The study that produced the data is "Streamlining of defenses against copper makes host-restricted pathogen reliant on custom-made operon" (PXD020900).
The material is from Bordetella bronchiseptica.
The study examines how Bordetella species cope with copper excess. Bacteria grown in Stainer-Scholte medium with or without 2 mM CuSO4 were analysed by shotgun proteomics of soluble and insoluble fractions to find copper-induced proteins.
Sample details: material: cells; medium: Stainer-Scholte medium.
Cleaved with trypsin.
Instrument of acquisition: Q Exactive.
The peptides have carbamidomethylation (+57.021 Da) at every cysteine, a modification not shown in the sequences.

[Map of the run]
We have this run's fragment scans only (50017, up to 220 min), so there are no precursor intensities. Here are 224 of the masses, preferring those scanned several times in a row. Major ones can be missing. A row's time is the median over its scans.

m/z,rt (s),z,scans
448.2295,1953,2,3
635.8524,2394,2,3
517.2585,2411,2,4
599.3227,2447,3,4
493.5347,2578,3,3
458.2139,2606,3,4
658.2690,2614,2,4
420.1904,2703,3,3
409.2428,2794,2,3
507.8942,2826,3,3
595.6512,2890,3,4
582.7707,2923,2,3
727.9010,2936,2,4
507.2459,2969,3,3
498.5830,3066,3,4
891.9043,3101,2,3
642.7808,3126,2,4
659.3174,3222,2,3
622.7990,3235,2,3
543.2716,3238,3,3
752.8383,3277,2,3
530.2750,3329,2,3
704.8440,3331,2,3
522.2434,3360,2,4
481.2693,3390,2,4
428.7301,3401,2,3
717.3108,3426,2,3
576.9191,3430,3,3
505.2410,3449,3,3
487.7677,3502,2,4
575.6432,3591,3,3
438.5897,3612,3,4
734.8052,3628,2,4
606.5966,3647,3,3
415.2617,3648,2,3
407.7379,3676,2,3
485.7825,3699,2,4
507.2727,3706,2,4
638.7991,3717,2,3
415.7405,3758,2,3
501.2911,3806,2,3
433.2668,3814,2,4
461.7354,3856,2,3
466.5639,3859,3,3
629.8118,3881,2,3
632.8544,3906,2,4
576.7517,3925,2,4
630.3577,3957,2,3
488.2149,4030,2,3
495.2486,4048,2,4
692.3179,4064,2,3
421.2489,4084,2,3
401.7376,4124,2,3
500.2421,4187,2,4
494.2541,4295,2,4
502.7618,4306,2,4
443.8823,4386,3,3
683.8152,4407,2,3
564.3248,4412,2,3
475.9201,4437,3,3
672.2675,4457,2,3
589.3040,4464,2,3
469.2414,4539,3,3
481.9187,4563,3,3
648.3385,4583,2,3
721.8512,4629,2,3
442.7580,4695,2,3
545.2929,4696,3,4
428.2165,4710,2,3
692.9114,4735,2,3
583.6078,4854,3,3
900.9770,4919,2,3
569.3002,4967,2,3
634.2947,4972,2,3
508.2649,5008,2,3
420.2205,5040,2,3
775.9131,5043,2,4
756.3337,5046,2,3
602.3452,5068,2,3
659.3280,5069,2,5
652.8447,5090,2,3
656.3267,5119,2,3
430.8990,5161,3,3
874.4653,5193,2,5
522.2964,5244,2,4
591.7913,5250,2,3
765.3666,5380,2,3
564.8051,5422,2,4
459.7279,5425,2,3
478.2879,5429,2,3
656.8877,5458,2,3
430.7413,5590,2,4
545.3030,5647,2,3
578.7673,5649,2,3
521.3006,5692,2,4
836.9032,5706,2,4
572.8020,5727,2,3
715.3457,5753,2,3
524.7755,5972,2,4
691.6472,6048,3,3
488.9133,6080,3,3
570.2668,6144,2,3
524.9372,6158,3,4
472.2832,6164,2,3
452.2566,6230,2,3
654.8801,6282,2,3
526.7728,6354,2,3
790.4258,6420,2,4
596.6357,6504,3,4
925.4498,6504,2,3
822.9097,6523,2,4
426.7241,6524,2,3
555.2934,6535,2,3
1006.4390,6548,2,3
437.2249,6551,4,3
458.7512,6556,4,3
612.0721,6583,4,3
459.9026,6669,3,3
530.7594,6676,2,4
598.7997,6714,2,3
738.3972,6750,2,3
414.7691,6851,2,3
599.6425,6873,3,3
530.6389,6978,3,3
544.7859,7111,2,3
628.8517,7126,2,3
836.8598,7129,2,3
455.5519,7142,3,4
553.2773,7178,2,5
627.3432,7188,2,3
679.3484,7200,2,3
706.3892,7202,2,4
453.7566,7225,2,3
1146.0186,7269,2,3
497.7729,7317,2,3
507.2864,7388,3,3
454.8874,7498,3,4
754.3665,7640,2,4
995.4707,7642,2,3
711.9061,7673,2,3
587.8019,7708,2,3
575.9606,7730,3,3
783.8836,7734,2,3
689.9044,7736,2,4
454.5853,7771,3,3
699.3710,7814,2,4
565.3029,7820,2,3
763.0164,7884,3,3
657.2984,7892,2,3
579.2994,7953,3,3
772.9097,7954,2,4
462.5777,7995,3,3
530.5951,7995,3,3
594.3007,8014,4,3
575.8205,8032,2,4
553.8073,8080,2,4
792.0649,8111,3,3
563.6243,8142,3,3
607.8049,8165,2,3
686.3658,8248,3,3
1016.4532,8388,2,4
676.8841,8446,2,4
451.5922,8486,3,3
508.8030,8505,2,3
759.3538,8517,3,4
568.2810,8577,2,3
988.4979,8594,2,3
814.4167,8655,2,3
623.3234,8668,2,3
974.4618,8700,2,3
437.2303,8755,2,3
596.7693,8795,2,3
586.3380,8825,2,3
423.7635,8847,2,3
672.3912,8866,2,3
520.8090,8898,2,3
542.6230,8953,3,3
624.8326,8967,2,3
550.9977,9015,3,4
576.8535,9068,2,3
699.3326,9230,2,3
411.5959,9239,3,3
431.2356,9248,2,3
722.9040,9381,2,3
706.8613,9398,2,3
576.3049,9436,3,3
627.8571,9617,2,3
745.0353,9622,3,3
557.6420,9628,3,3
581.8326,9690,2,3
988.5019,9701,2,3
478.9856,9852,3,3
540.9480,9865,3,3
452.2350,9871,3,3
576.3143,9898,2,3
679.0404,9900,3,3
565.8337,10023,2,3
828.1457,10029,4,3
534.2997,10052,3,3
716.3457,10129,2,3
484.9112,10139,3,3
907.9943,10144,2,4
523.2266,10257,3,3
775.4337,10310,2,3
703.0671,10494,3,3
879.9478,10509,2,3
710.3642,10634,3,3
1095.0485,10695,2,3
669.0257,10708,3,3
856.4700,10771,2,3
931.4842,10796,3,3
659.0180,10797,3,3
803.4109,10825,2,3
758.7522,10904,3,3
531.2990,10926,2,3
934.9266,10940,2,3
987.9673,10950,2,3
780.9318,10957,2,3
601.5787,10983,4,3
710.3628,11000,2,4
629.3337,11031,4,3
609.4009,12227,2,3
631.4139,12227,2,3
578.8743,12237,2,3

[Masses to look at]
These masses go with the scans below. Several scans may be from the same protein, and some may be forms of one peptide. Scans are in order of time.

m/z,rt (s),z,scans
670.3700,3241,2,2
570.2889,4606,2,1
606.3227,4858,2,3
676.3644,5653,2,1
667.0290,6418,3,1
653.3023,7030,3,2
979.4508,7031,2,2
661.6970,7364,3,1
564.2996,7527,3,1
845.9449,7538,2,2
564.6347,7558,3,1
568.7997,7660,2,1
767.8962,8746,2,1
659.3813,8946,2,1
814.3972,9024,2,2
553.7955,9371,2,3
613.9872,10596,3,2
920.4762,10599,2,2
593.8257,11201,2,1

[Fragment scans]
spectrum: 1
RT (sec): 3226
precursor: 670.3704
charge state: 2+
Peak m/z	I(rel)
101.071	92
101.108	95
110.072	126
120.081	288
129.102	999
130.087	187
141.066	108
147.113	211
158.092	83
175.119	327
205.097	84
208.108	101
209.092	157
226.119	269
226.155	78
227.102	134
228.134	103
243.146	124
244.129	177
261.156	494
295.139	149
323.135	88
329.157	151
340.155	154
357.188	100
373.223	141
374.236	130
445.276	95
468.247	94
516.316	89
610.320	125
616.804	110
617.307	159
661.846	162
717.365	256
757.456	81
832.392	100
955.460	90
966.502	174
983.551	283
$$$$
Leading candidate: KNNPELQAAINK
Probability correct: 0.99
Peak labels: imm(Q) 101.071, a1 101.108, y1-18 129.102, y1-17 130.087, y1 147.113, int(PE-18) 209.092, b2-17 226.119, int(PE) 227.102, int(IN) 228.134, b2 243.146, y2-17 244.129, y2 261.156, b3 357.188, y3 374.236, y4 445.276, int(PELQ) 468.247, y5 516.316, int(PELQAA) 610.320, y7 757.456, b9 966.502, y9 983.551

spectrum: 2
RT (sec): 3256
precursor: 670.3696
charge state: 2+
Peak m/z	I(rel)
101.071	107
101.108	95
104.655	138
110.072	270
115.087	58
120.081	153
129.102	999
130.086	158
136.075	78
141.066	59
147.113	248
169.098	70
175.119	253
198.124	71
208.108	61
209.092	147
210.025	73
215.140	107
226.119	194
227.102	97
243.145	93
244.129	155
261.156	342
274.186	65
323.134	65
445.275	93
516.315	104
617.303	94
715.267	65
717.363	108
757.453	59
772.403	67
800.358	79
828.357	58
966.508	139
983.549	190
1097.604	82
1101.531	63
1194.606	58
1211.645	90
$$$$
The same precursor as scan 1. The peaks in common include scan 1's b2, b9, y1, y2, y4, y5, y7 and y9.
Leading candidate: KNNPELQAAINK
Probability correct: 0.99
Peak labels: imm(Q) 101.071, a1 101.108, y1-18 129.102, y1-17 130.086, y1 147.113, b2-17 226.119, b2 243.145, y2-17 244.129, y2 261.156, y4 445.275, y5 516.315, y7 757.453, b9 966.508, y9 983.549, y10 1097.604, y11-17 1194.606, y11 1211.645

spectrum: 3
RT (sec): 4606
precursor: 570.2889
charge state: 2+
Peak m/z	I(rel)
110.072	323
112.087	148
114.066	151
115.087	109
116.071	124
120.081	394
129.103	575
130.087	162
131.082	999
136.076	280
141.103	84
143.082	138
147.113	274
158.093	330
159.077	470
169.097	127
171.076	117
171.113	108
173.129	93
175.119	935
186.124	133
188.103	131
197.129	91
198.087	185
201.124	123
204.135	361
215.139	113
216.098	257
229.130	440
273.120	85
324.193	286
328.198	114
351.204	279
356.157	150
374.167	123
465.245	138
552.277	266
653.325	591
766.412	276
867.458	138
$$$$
Leading candidate: SANTLTSNFGK
Probability correct: 0.99
Peak labels: imm(F) 120.081, y1-18 129.103, y1-17 130.087, a2 131.082, y1 147.113, b2 159.077, y2-18 186.124, int(NT-28) 188.103, int(TL-18) 197.129, int(NT-18) 198.087, y2 204.135, int(TL) 215.139, int(NT) 216.098, b3 273.120, y3 351.204, b4-18 356.157, b4 374.167, y4 465.245, y5 552.277, y6 653.325, y7 766.412, y8 867.458

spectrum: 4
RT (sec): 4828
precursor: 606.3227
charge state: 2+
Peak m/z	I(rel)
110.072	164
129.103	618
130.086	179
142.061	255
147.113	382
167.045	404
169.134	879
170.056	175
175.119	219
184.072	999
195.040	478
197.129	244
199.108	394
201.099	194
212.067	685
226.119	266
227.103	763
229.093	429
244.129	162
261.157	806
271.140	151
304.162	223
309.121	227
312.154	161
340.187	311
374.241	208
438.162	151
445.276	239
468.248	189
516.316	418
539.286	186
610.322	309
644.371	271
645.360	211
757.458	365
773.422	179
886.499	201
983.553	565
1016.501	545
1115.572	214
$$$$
Against scan 2, the neutral mass is about 128.09 Da lighter. The peaks in common include scan 2's y1, y2, y4, y5, y7 and y9.
Leading candidate: NNPELQAAINK
Probability correct: 0.99
Peak labels: y1-18 129.103, y1-17 130.086, y1 147.113, a2 201.099, b2-17 212.067, b2 229.093, y2-17 244.129, y2 261.157, int(QAA) 271.140, b3-17 309.121, int(PEL) 340.187, y3 374.241, b4-17 438.162, y4 445.276, int(PELQ) 468.248, y5 516.316, int(PELQA) 539.286, int(PELQAA) 610.322, y6 644.371, y7 757.458, y8 886.499, y9 983.553

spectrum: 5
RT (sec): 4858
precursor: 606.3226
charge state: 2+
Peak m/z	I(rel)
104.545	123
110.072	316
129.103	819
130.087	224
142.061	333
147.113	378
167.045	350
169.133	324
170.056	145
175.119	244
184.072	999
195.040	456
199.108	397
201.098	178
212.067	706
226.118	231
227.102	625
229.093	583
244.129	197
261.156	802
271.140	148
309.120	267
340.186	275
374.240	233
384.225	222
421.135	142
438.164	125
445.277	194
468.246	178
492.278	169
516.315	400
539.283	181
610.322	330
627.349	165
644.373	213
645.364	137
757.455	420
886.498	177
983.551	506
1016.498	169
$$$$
The same precursor as scan 4. Shared peaks include scan 4's y2, y3, y4, y5, y6, y7, y8 and y9.
Leading candidate: NNPELQAAINK
Probability correct: 0.99
Peak labels: y1-18 129.103, y1-17 130.087, y1 147.113, int(PE-28) 199.108, a2 201.098, b2-17 212.067, int(PE) 227.102, b2 229.093, y2-17 244.129, y2 261.156, int(QAA) 271.140, b3-17 309.120, int(PEL) 340.186, y3 374.240, int(LQAA) 384.225, b4-17 438.164, y4 445.277, int(PELQ) 468.246, y9^2 492.278, y5 516.315, int(PELQA) 539.283, int(PELQAA) 610.322, y6-17 627.349, y6 644.373, y7 757.455, y8 886.498, y9 983.551

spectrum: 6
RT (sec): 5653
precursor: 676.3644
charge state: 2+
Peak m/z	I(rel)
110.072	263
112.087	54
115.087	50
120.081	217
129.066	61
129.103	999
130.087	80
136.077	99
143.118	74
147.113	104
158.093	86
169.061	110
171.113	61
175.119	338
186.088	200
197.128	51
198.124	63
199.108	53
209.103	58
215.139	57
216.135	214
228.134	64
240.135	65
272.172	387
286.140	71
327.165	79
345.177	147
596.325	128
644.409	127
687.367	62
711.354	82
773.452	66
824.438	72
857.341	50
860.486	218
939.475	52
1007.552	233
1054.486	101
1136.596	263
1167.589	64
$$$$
Leading candidate: SKEFSESGVLIR
Probability correct: 0.99
Peak labels: imm(R-17) 112.087, imm(F) 120.081, y1-17 158.093, y1 175.119, b2-18 198.124, b2-17 199.108, b2 216.135, b3-18 327.165, b3 345.177, y6 644.409, y7 773.452, y8 860.486, y9 1007.552, y10 1136.596

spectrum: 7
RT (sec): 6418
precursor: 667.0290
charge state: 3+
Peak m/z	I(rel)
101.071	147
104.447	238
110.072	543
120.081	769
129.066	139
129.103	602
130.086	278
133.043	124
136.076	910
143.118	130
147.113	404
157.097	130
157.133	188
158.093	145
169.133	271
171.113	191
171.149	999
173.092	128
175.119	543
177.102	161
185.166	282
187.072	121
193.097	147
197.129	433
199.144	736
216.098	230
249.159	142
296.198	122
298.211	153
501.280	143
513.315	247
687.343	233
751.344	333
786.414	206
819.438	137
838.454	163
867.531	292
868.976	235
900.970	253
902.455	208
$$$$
Leading candidate: VVVINRPGASGVVGETAM(ox)AR
Probability correct: 0.60
Peak labels: y1-17 158.093, a2 171.149, y1 175.119, b2 199.144, int(GAS) 216.098, b3 298.211, y5-64 501.280, y7-64 687.343, y7 751.344, y8-64 786.414, y18-64^2 868.976, y18^2 900.970

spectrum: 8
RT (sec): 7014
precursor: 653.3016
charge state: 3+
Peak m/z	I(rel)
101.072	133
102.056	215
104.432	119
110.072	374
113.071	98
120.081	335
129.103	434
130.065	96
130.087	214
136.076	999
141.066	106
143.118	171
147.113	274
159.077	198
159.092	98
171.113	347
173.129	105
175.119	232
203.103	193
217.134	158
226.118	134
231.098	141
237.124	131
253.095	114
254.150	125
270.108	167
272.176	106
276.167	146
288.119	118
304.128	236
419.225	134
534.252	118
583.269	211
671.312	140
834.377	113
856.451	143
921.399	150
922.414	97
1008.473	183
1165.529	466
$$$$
Leading candidate: IGTEGTYAPFSYHDASNK
Probability correct: 0.90
Peak labels: imm(E) 102.056, imm(H) 110.072, imm(F) 120.081, y1-18 129.103, y1-17 130.087, imm(Y) 136.076, int(GT-18) 141.066, a2 143.118, y1 147.113, int(GT) 159.077, b2 171.113, int(TE-28) 203.103, int(TE) 231.098, int(HD) 253.095, b3-18 254.150, int(GTE-18) 270.108, int(GTE) 288.119, y4 419.225, y5 534.252, y10^2 583.269, y6 671.312, y7 834.377, y8 921.399, y10 1165.529

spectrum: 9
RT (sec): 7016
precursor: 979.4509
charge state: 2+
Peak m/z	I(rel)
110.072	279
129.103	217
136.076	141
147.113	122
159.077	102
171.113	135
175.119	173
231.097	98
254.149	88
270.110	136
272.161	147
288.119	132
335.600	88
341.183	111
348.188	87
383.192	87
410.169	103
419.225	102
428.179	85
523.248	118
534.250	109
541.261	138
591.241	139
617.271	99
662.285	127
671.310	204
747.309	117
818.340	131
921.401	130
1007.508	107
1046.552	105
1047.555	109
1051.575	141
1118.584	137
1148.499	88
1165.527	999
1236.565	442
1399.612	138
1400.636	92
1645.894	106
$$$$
Same neutral mass as scan 8, in a different charge state and at about the same time. The peaks in common include scan 8's b2, y1, y4, y5, y6, y8 and y10.
Leading candidate: IGTEGTYAPFSYHDASNK
Probability correct: 0.99
Peak labels: imm(H) 110.072, y1-18 129.103, imm(Y) 136.076, y1 147.113, int(GT) 159.077, b2 171.113, int(TE) 231.097, b3-18 254.149, int(GTE-18) 270.110, b3 272.161, int(GTE) 288.119, y3 348.188, b4-18 383.192, y4 419.225, y5 534.250, b6-18 541.261, y6 671.310, int(PFSYHD) 747.309, y8 921.401, y10-17 1148.499, y10 1165.527, y11 1236.565

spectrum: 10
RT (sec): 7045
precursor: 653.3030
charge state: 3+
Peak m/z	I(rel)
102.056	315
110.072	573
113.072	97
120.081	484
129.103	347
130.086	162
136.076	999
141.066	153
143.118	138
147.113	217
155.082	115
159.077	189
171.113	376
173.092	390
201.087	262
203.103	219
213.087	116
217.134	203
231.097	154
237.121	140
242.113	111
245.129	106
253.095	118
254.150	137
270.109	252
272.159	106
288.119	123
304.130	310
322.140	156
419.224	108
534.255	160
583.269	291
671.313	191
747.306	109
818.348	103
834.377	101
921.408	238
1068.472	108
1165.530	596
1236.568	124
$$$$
Same neutral mass as scan 9, in a different charge state and at about the same time. Recurring here: that scan's b3, y1, y4, y5, y6, y8, y10 and y11.
Leading candidate: IGTEGTYAPFSYHDASNK
Probability correct: 0.99
Peak labels: imm(E) 102.056, imm(H) 110.072, imm(F) 120.081, y1-18 129.103, y1-17 130.086, imm(Y) 136.076, int(GT-18) 141.066, a2 143.118, y1 147.113, int(GT) 159.077, b2 171.113, int(TE-28) 203.103, int(TE-18) 213.087, int(PF-28) 217.134, int(TE) 231.097, int(PF) 245.129, int(HD) 253.095, b3-18 254.150, int(GTE-18) 270.109, b3 272.159, int(GTE) 288.119, int(GTY-18) 304.130, int(GTY) 322.140, y4 419.224, y5 534.255, y10^2 583.269, y6 671.313, y7 834.377, y8 921.408, y9 1068.472, y10 1165.530, y11 1236.568

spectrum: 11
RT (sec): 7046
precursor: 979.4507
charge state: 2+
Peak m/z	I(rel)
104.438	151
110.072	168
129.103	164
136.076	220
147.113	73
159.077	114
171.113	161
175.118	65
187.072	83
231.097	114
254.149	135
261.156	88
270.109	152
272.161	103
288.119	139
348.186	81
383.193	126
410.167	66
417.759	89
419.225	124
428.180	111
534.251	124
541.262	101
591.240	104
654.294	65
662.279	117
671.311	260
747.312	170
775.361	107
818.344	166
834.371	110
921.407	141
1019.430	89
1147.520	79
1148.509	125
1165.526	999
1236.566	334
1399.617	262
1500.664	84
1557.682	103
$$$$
The same neutral mass as scan 10, at another charge and at about the same time. Shared peaks include that scan's y1, y4, y5, y6, y7, y8, y10 and y11.
Leading candidate: IGTEGTYAPFSYHDASNK
Probability correct: 0.99
Peak labels: imm(H) 110.072, y1-18 129.103, imm(Y) 136.076, y1 147.113, int(GT) 159.077, b2 171.113, int(EG) 187.072, int(TE) 231.097, b3-18 254.149, y2 261.156, int(GTE-18) 270.109, b3 272.161, int(GTE) 288.119, y3 348.186, b4-18 383.193, y4 419.225, y5 534.251, b6-18 541.262, y6 671.311, int(PFSYHD) 747.312, b8-18 775.361, y7 834.371, y8 921.407, y10-18 1147.520, y10-17 1148.509, y10 1165.526, y11 1236.566, y12 1399.617, y13 1500.664, y14 1557.682

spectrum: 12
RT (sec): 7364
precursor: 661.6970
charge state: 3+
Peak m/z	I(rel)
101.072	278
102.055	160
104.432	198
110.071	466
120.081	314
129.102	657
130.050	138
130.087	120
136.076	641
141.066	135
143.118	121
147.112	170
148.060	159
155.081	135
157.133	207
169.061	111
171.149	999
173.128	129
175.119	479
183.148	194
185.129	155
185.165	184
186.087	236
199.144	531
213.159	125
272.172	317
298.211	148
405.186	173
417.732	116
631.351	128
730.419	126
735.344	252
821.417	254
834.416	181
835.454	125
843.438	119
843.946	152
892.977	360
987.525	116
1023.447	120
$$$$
Leading candidate: VVVINRPGASGVVGETAMAR
Probability correct: 0.90
Peak labels: imm(E) 102.055, a2 171.149, y1 175.119, b2 199.144, b3 298.211, y7 735.344, y8 834.416, y17^2 843.438, y17^2 iso1 843.946, y18^2 892.977

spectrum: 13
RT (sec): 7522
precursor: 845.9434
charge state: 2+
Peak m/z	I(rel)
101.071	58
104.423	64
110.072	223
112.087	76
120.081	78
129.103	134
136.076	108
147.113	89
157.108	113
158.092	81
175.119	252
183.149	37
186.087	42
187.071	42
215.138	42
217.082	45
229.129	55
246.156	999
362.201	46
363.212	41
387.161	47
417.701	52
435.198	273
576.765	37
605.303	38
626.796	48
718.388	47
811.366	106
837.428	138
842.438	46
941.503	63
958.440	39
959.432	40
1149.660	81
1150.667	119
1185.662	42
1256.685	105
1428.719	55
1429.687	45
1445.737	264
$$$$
Leading candidate: RYDAVINQVGITDAR
Probability correct: 0.90
Peak labels: imm(Q) 101.071, imm(R-17) 112.087, imm(Y) 136.076, y1-18 157.108, y1-17 158.092, y1 175.119, int(DA) 187.071, int(IT) 215.138, int(TD) 217.082, y2-17 229.129, y2 246.156, b3 435.198, b5 605.303, b6 718.388, parent-17^2 837.428, y8-17 842.438, y11 1185.662, y12 1256.685, b13-17 1428.719, b13 1445.737

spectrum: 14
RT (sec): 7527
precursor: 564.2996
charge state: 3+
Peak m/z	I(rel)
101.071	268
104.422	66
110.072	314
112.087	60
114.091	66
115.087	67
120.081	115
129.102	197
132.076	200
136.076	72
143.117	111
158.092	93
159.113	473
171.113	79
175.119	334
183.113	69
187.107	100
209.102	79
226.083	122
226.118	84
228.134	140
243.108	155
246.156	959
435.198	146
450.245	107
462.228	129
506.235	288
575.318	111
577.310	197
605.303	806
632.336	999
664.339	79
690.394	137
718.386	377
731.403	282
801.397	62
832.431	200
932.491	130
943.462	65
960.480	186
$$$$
Same neutral mass as scan 13, at another charge and at about the same time. Shared peaks include that scan's b3, b5, b6, y1 and y2.
Leading candidate: RYDAVINQVGITDAR
Probability correct: 0.99
Peak labels: imm(Q) 101.071, imm(R-17) 112.087, imm(Y) 136.076, int(AV-28) 143.117, y1-17 158.092, int(AV) 171.113, y1 175.119, int(IN) 228.134, int(NQ) 243.108, y2 246.156, b3 435.198, y4 462.228, b4 506.235, y5 575.318, a5 577.310, b5 605.303, y6 632.336, a6 690.394, b6 718.386, y7 731.403, b7 832.431, a8 932.491, b8-17 943.462, b8 960.480

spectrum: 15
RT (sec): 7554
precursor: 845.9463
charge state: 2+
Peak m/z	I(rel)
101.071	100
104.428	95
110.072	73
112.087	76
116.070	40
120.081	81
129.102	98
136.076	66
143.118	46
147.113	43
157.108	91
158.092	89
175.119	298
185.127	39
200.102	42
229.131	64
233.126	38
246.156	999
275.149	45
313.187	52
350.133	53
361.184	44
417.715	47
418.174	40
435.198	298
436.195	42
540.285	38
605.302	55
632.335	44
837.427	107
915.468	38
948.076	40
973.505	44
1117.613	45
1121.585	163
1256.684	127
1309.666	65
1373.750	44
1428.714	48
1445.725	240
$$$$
The same neutral mass as scan 14, at another charge and at about the same time. Recurring here: that scan's b3, b5, y1, y2 and y6.
Leading candidate: RYDAVINQVGITDAR
Probability correct: 0.99
Peak labels: imm(Q) 101.071, imm(R-17) 112.087, imm(Y) 136.076, y1-18 157.108, y1-17 158.092, y1 175.119, y2-17 229.131, y2 246.156, int(YDA) 350.133, y3 361.184, b3-17 418.174, b3 435.198, b5 605.302, y6 632.335, parent-17^2 837.427, y9 973.505, y12 1256.684, b13-17 1428.714, b13 1445.725

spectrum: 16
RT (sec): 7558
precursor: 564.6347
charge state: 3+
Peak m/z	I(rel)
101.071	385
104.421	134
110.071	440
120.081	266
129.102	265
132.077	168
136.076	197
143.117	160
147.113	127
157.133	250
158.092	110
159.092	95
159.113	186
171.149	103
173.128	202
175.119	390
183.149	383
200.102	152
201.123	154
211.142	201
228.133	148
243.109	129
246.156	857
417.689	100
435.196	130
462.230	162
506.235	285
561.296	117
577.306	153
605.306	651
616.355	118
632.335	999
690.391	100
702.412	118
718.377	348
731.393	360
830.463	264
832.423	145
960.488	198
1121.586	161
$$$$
Leading candidate: RYDAVINQVGITDAR as its M+1 isotope
Probability correct: 0.99
Peak labels: imm(Q) 101.071, imm(Y) 136.076, y1-17 158.092, y1 175.119, int(IN) 228.133, int(NQ) 243.109, y2 246.156, b3 435.196, y4 462.230, b4 506.235, a5 577.306, b5 605.306, y6 632.335, b7 832.423, b8 960.488

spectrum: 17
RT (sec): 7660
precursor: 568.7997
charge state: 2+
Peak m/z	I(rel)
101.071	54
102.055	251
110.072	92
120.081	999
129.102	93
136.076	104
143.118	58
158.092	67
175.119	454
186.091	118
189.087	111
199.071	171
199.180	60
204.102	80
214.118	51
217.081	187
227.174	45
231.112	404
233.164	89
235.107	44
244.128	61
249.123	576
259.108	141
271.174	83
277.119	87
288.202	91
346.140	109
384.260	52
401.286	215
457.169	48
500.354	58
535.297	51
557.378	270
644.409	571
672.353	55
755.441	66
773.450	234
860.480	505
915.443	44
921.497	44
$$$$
Compared with scan 6, the neutral mass is about 215.13 Da lighter. Shared peaks include scan 6's y1, y6, y7 and y8.
Leading candidate: EFSESGVLIR
Probability correct: 0.99
Peak labels: a1 102.055, imm(F) 120.081, y1-17 158.092, y1 175.119, int(SE-28) 189.087, int(SE-18) 199.071, int(LI-28) 199.180, int(SE) 217.081, int(LI) 227.174, int(FS) 235.107, int(SGV) 244.128, a2 249.123, b2-18 259.108, y2-17 271.174, b2 277.119, y2 288.202, b3-18 346.140, y3-17 384.260, y3 401.286, y4 500.354, y5 557.378, y6 644.409, y7-18 755.441, y7 773.450, y8 860.480

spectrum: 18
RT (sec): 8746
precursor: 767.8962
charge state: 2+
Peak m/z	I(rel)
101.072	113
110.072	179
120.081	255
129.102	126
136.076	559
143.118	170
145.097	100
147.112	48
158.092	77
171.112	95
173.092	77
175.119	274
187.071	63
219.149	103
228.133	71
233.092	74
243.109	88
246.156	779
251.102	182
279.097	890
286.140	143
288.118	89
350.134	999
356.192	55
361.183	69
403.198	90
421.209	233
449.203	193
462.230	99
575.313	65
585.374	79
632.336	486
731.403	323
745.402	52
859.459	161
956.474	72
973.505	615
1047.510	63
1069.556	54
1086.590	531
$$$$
Against scan 13, the neutral mass is about 156.09 Da lighter. The peaks in common include scan 13's y1 and y2. Moved by the same mass: scan 13's b3 to 279.097 (b2 here), b5 to 449.203 (b4 here).
Leading candidate: YDAVINQVGITDAR
Probability correct: 0.99
Peak labels: imm(Q) 101.072, imm(Y) 136.076, int(AV-28) 143.118, y1-17 158.092, int(AV) 171.112, y1 175.119, int(DA) 187.071, int(IN) 228.133, int(NQ) 243.109, y2 246.156, a2 251.102, b2 279.097, int(DAV) 286.140, int(TDA) 288.118, b3 350.134, int(INQ) 356.192, y3 361.183, a4 421.209, b4 449.203, y4 462.230, y5 575.313, y6 632.336, y7 731.403, y8 859.459, y9-17 956.474, y9 973.505, y10-17 1069.556, y10 1086.590

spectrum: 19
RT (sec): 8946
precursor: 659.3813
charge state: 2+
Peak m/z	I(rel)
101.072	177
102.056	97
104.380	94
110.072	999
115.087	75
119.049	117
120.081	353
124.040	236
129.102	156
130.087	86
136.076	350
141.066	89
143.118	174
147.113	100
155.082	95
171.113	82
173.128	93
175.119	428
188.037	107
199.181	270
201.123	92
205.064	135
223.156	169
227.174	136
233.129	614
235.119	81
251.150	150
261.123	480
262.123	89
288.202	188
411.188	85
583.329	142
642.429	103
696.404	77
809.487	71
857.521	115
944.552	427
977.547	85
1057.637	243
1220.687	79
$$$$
Leading candidate: PYISSQAALIVR
Probability correct: 0.99
Peak labels: imm(Q) 101.072, imm(Y) 136.076, y1 175.119, a2 233.129, b2 261.123, y6 642.429, y8 857.521, y9 944.552, y10 1057.637

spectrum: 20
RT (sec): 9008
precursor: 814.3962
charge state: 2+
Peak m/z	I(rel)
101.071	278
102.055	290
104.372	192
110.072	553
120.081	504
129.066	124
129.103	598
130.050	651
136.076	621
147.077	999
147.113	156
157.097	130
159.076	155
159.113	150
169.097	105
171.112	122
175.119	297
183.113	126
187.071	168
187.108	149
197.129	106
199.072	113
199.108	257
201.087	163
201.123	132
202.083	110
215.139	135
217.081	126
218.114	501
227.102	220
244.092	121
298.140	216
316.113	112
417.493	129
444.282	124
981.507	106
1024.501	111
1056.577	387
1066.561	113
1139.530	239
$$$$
Leading candidate: KISEQYFGADLSAAQ
Probability correct: 0.90
Peak labels: imm(Q) 101.071, imm(E) 102.055, imm(F) 120.081, y1-18 129.066, y1-17 130.050, imm(Y) 136.076, y1 147.077, y2-17 201.087, y2 218.114, int(GAD) 244.092, b9 1024.501, b10 1139.530

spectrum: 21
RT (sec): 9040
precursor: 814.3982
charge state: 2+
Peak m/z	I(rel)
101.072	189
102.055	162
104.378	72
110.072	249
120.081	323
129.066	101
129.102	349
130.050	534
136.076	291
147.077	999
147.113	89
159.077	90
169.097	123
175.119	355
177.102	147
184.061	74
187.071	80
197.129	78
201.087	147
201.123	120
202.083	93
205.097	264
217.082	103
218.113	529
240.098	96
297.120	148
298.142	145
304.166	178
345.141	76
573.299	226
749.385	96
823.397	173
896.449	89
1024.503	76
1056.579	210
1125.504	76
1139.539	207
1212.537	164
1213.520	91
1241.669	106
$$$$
Same precursor as scan 20. Shared peaks include scan 20's b9, b10, y1 and y2.
Leading candidate: KISEQYFGADLSAAQ
Probability correct: 0.90
Peak labels: imm(Q) 101.072, imm(E) 102.055, imm(F) 120.081, y1-18 129.066, y1-17 130.050, imm(Y) 136.076, y1 147.077, int(SA) 159.077, int(FG-28) 177.102, int(AD) 187.071, y2-17 201.087, int(IS) 201.123, int(FG) 205.097, int(SE) 217.082, y2 218.113, int(SEQ) 345.141, b6 749.385, b7 896.449, b9 1024.503, b10 1139.539

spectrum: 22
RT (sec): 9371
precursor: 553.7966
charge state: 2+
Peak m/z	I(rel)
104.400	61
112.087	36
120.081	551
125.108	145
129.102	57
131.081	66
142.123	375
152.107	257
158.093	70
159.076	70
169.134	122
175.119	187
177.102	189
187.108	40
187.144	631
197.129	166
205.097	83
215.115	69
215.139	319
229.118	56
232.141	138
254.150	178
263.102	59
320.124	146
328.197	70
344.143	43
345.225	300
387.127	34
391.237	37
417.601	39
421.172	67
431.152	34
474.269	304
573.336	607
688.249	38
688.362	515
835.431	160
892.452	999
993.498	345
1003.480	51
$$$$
Leading candidate: LTGFDVEIGR
Probability correct: 0.99
Peak labels: imm(R-17) 112.087, imm(F) 120.081, int(TG-28) 131.081, y1-17 158.093, int(TG) 159.076, y1 175.119, int(GF-28) 177.102, a2 187.144, b2-18 197.129, int(GF) 205.097, y2-17 215.115, b2 215.139, int(VE) 229.118, y2 232.141, b3-18 254.150, int(FD) 263.102, int(GFD) 320.124, y3-17 328.197, int(DVE) 344.143, y3 345.225, int(TGFD) 421.172, y4 474.269, y5 573.336, y6 688.362, y7 835.431, y8 892.452, y9 993.498

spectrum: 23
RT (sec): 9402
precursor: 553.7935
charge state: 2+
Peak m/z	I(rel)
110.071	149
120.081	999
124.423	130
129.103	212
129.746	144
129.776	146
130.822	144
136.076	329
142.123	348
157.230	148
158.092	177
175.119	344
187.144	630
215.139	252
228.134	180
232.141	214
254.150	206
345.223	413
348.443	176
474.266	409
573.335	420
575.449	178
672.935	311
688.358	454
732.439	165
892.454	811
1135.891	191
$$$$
The same precursor as scan 22. Shared peaks include that scan's b2, y1, y2, y3, y4, y5, y6 and y8.
Leading candidate: LTGFDVEIGR
Probability correct: 0.99
Peak labels: imm(F) 120.081, y1-17 158.092, y1 175.119, a2 187.144, b2 215.139, y2 232.141, b3-18 254.150, y3 345.223, y4 474.266, y5 573.335, y6 688.358, y8 892.454

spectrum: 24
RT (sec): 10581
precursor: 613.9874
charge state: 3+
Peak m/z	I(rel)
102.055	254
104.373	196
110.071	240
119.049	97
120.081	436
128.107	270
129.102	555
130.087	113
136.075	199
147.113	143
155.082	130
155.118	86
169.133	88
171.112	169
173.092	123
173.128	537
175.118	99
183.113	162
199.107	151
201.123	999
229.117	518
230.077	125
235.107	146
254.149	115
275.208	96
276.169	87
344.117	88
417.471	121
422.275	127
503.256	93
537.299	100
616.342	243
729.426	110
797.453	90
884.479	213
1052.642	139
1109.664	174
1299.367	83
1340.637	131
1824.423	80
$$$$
Leading candidate: VEATVNDNLSFLDFKK
Probability correct: 0.90
Peak labels: imm(E) 102.055, imm(F) 120.081, y1-18 129.102, y1-17 130.087, y1 147.113, a2 201.123, b2 229.117, y2 275.208, int(NDN) 344.117, y3 422.275, y4 537.299, y6 797.453, y7 884.479
Probably co-isolated: VTPTPVHGPLLLLAQER [z=3] - y1 175.118, y4 503.256, y5 616.342, y6 729.426, y9 1052.642, y10 1109.664

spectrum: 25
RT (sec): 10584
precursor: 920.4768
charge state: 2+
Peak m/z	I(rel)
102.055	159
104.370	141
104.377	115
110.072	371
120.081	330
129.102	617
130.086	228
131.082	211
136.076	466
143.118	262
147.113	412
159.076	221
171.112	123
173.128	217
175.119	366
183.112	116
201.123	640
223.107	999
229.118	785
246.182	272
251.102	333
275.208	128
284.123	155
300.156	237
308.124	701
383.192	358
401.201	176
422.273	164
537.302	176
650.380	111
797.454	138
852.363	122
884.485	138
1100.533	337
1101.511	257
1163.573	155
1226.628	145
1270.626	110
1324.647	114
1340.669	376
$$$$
Same neutral mass as scan 24, in a different charge state and at about the same time. Recurring here: scan 24's b2, y1, y2, y3, y4, y6 and y7.
Leading candidate: VEATVNDNLSFLDFKK
Probability correct: 0.99
Peak labels: imm(E) 102.055, imm(F) 120.081, y1-18 129.102, y1-17 130.086, y1 147.113, a2 201.123, b2 229.118, y2 275.208, b3 300.156, b4-18 383.192, b4 401.201, y3 422.273, y4 537.302, y5 650.380, y6 797.454, y7 884.485, y10 1226.628, y11 1340.669

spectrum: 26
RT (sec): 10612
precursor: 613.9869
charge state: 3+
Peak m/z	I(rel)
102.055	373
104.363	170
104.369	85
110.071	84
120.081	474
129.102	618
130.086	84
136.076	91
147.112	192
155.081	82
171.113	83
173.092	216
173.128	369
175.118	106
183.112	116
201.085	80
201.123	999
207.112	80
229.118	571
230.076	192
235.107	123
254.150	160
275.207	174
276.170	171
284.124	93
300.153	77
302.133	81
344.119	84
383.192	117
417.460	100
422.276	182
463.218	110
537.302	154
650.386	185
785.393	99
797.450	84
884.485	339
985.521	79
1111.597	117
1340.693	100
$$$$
The same neutral mass as scan 25, at another charge and at about the same time. Shared peaks include scan 25's y1, y2, y3, y4, y5, y6, y7 and y11.
Leading candidate: VEATVNDNLSFLDFKK
Probability correct: 0.99
Peak labels: imm(E) 102.055, imm(F) 120.081, y1-18 129.102, y1-17 130.086, y1 147.112, int(AT-18) 155.081, int(AT) 173.092, int(EA) 201.085, a2 201.123, int(SF-28) 207.112, b2 229.118, int(ND) 230.076, int(SF) 235.107, y2 275.207, int(FK) 276.170, int(EAT-18) 284.124, b3 300.153, int(EAT) 302.133, int(NDN) 344.119, b4-18 383.192, y3 422.276, int(SFLD) 463.218, y4 537.302, y5 650.386, y6 797.450, y7 884.485, y9 1111.597, y11 1340.693

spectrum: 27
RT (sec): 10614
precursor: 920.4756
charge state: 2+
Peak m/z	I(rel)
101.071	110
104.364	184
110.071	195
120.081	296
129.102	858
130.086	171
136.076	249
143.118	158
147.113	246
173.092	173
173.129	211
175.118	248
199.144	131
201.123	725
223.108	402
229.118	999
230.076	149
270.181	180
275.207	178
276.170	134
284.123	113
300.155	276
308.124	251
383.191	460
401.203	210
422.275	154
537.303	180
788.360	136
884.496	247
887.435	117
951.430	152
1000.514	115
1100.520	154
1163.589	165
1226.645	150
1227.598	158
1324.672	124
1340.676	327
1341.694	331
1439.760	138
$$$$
Same neutral mass as scan 26, in a different charge state and at about the same time. Recurring here: scan 26's b2, b3, y1, y2, y3, y4, y7 and y11.
Leading candidate: VEATVNDNLSFLDFKK
Probability correct: 0.99
Peak labels: imm(F) 120.081, y1-18 129.102, y1-17 130.086, y1 147.113, int(AT) 173.092, a2 201.123, b2 229.118, int(ND) 230.076, y2 275.207, int(FK) 276.170, b3 300.155, b4-18 383.191, b4 401.203, y3 422.275, y4 537.303, y7 884.496, y10 1226.645, y11 1340.676, y12 1439.760

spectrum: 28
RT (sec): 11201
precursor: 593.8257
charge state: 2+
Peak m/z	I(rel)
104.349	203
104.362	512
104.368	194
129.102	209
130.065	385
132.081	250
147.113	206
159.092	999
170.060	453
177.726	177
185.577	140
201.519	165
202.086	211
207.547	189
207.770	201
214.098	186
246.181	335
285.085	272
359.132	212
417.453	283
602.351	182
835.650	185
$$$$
Leading candidate: WDGLIAGLDVK
Probability correct: 0.90
Peak labels: y1-18 129.102, y1 147.113, imm(W) 159.092, y2 246.181, b3 359.132, y6 602.351

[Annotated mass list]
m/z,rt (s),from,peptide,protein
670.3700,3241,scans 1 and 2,KNNPELQAAINK,"ABC transporter, phosphonate, periplasmic substrate-binding protein (A0ABR4REC7)"
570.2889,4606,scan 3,SANTLTSNFGK,"ABC transporter, phosphonate, periplasmic substrate-binding protein (A0ABR4REC7)"
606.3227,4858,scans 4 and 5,NNPELQAAINK,"ABC transporter, phosphonate, periplasmic substrate-binding protein (A0ABR4REC7)"
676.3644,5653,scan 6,SKEFSESGVLIR,"ABC transporter, phosphonate, periplasmic substrate-binding protein (A0ABR4REC7)"
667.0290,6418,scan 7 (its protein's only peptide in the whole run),VVVINRPGASGVVGETAM(ox)AR (uncertain),"Tripartite tricarboxylate transporter family receptor (A0ABR4RBD7), if the peptide is right (rests on one peptide)"
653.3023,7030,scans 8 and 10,IGTEGTYAPFSYHDASNK,"ABC transporter, phosphonate, periplasmic substrate-binding protein (A0ABR4REC7)"
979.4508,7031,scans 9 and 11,IGTEGTYAPFSYHDASNK,"ABC transporter, phosphonate, periplasmic substrate-binding protein (A0ABR4REC7)"
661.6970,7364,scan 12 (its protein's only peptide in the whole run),VVVINRPGASGVVGETAMAR,Tripartite tricarboxylate transporter family receptor (A0ABR4RBD7) (rests on one peptide)
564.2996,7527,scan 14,RYDAVINQVGITDAR,"ABC transporter, phosphonate, periplasmic substrate-binding protein (A0ABR4REC7)"
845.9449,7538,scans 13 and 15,RYDAVINQVGITDAR,"ABC transporter, phosphonate, periplasmic substrate-binding protein (A0ABR4REC7)"
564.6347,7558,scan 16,RYDAVINQVGITDAR as its M+1 isotope,"ABC transporter, phosphonate, periplasmic substrate-binding protein (A0ABR4REC7)"
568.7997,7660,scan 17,EFSESGVLIR,"ABC transporter, phosphonate, periplasmic substrate-binding protein (A0ABR4REC7)"
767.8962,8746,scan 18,YDAVINQVGITDAR,"ABC transporter, phosphonate, periplasmic substrate-binding protein (A0ABR4REC7)"
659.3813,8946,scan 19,PYISSQAALIVR,"ABC transporter, phosphonate, periplasmic substrate-binding protein (A0ABR4REC7)"
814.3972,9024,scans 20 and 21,KISEQYFGADLSAAQ,"ABC transporter, phosphonate, periplasmic substrate-binding protein (A0ABR4REC7)"
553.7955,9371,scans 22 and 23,LTGFDVEIGR,"ABC transporter, phosphonate, periplasmic substrate-binding protein (A0ABR4REC7)"
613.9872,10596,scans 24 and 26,VEATVNDNLSFLDFKK,"ABC transporter, phosphonate, periplasmic substrate-binding protein (A0ABR4REC7)"
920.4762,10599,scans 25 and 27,VEATVNDNLSFLDFKK,"ABC transporter, phosphonate, periplasmic substrate-binding protein (A0ABR4REC7)"
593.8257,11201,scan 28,WDGLIAGLDVK,"ABC transporter, phosphonate, periplasmic substrate-binding protein (A0ABR4REC7)"

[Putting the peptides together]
- Scans 1, 2, 3, 4, 5, 6, 8, 9, 10, 11, 13, 14, 15, 16, 17, 18, 19, 20, 21, 22, 23, 24, 25, 26, 27 and 28: 13 peptides of ABC transporter, phosphonate, periplasmic substrate-binding protein (L490_2302, A0ABR4REC7). These scans cover residues 39-66, 83-108, 117-128, 145-155, 182-197, 212-235 and 248-262 of its 262 residues.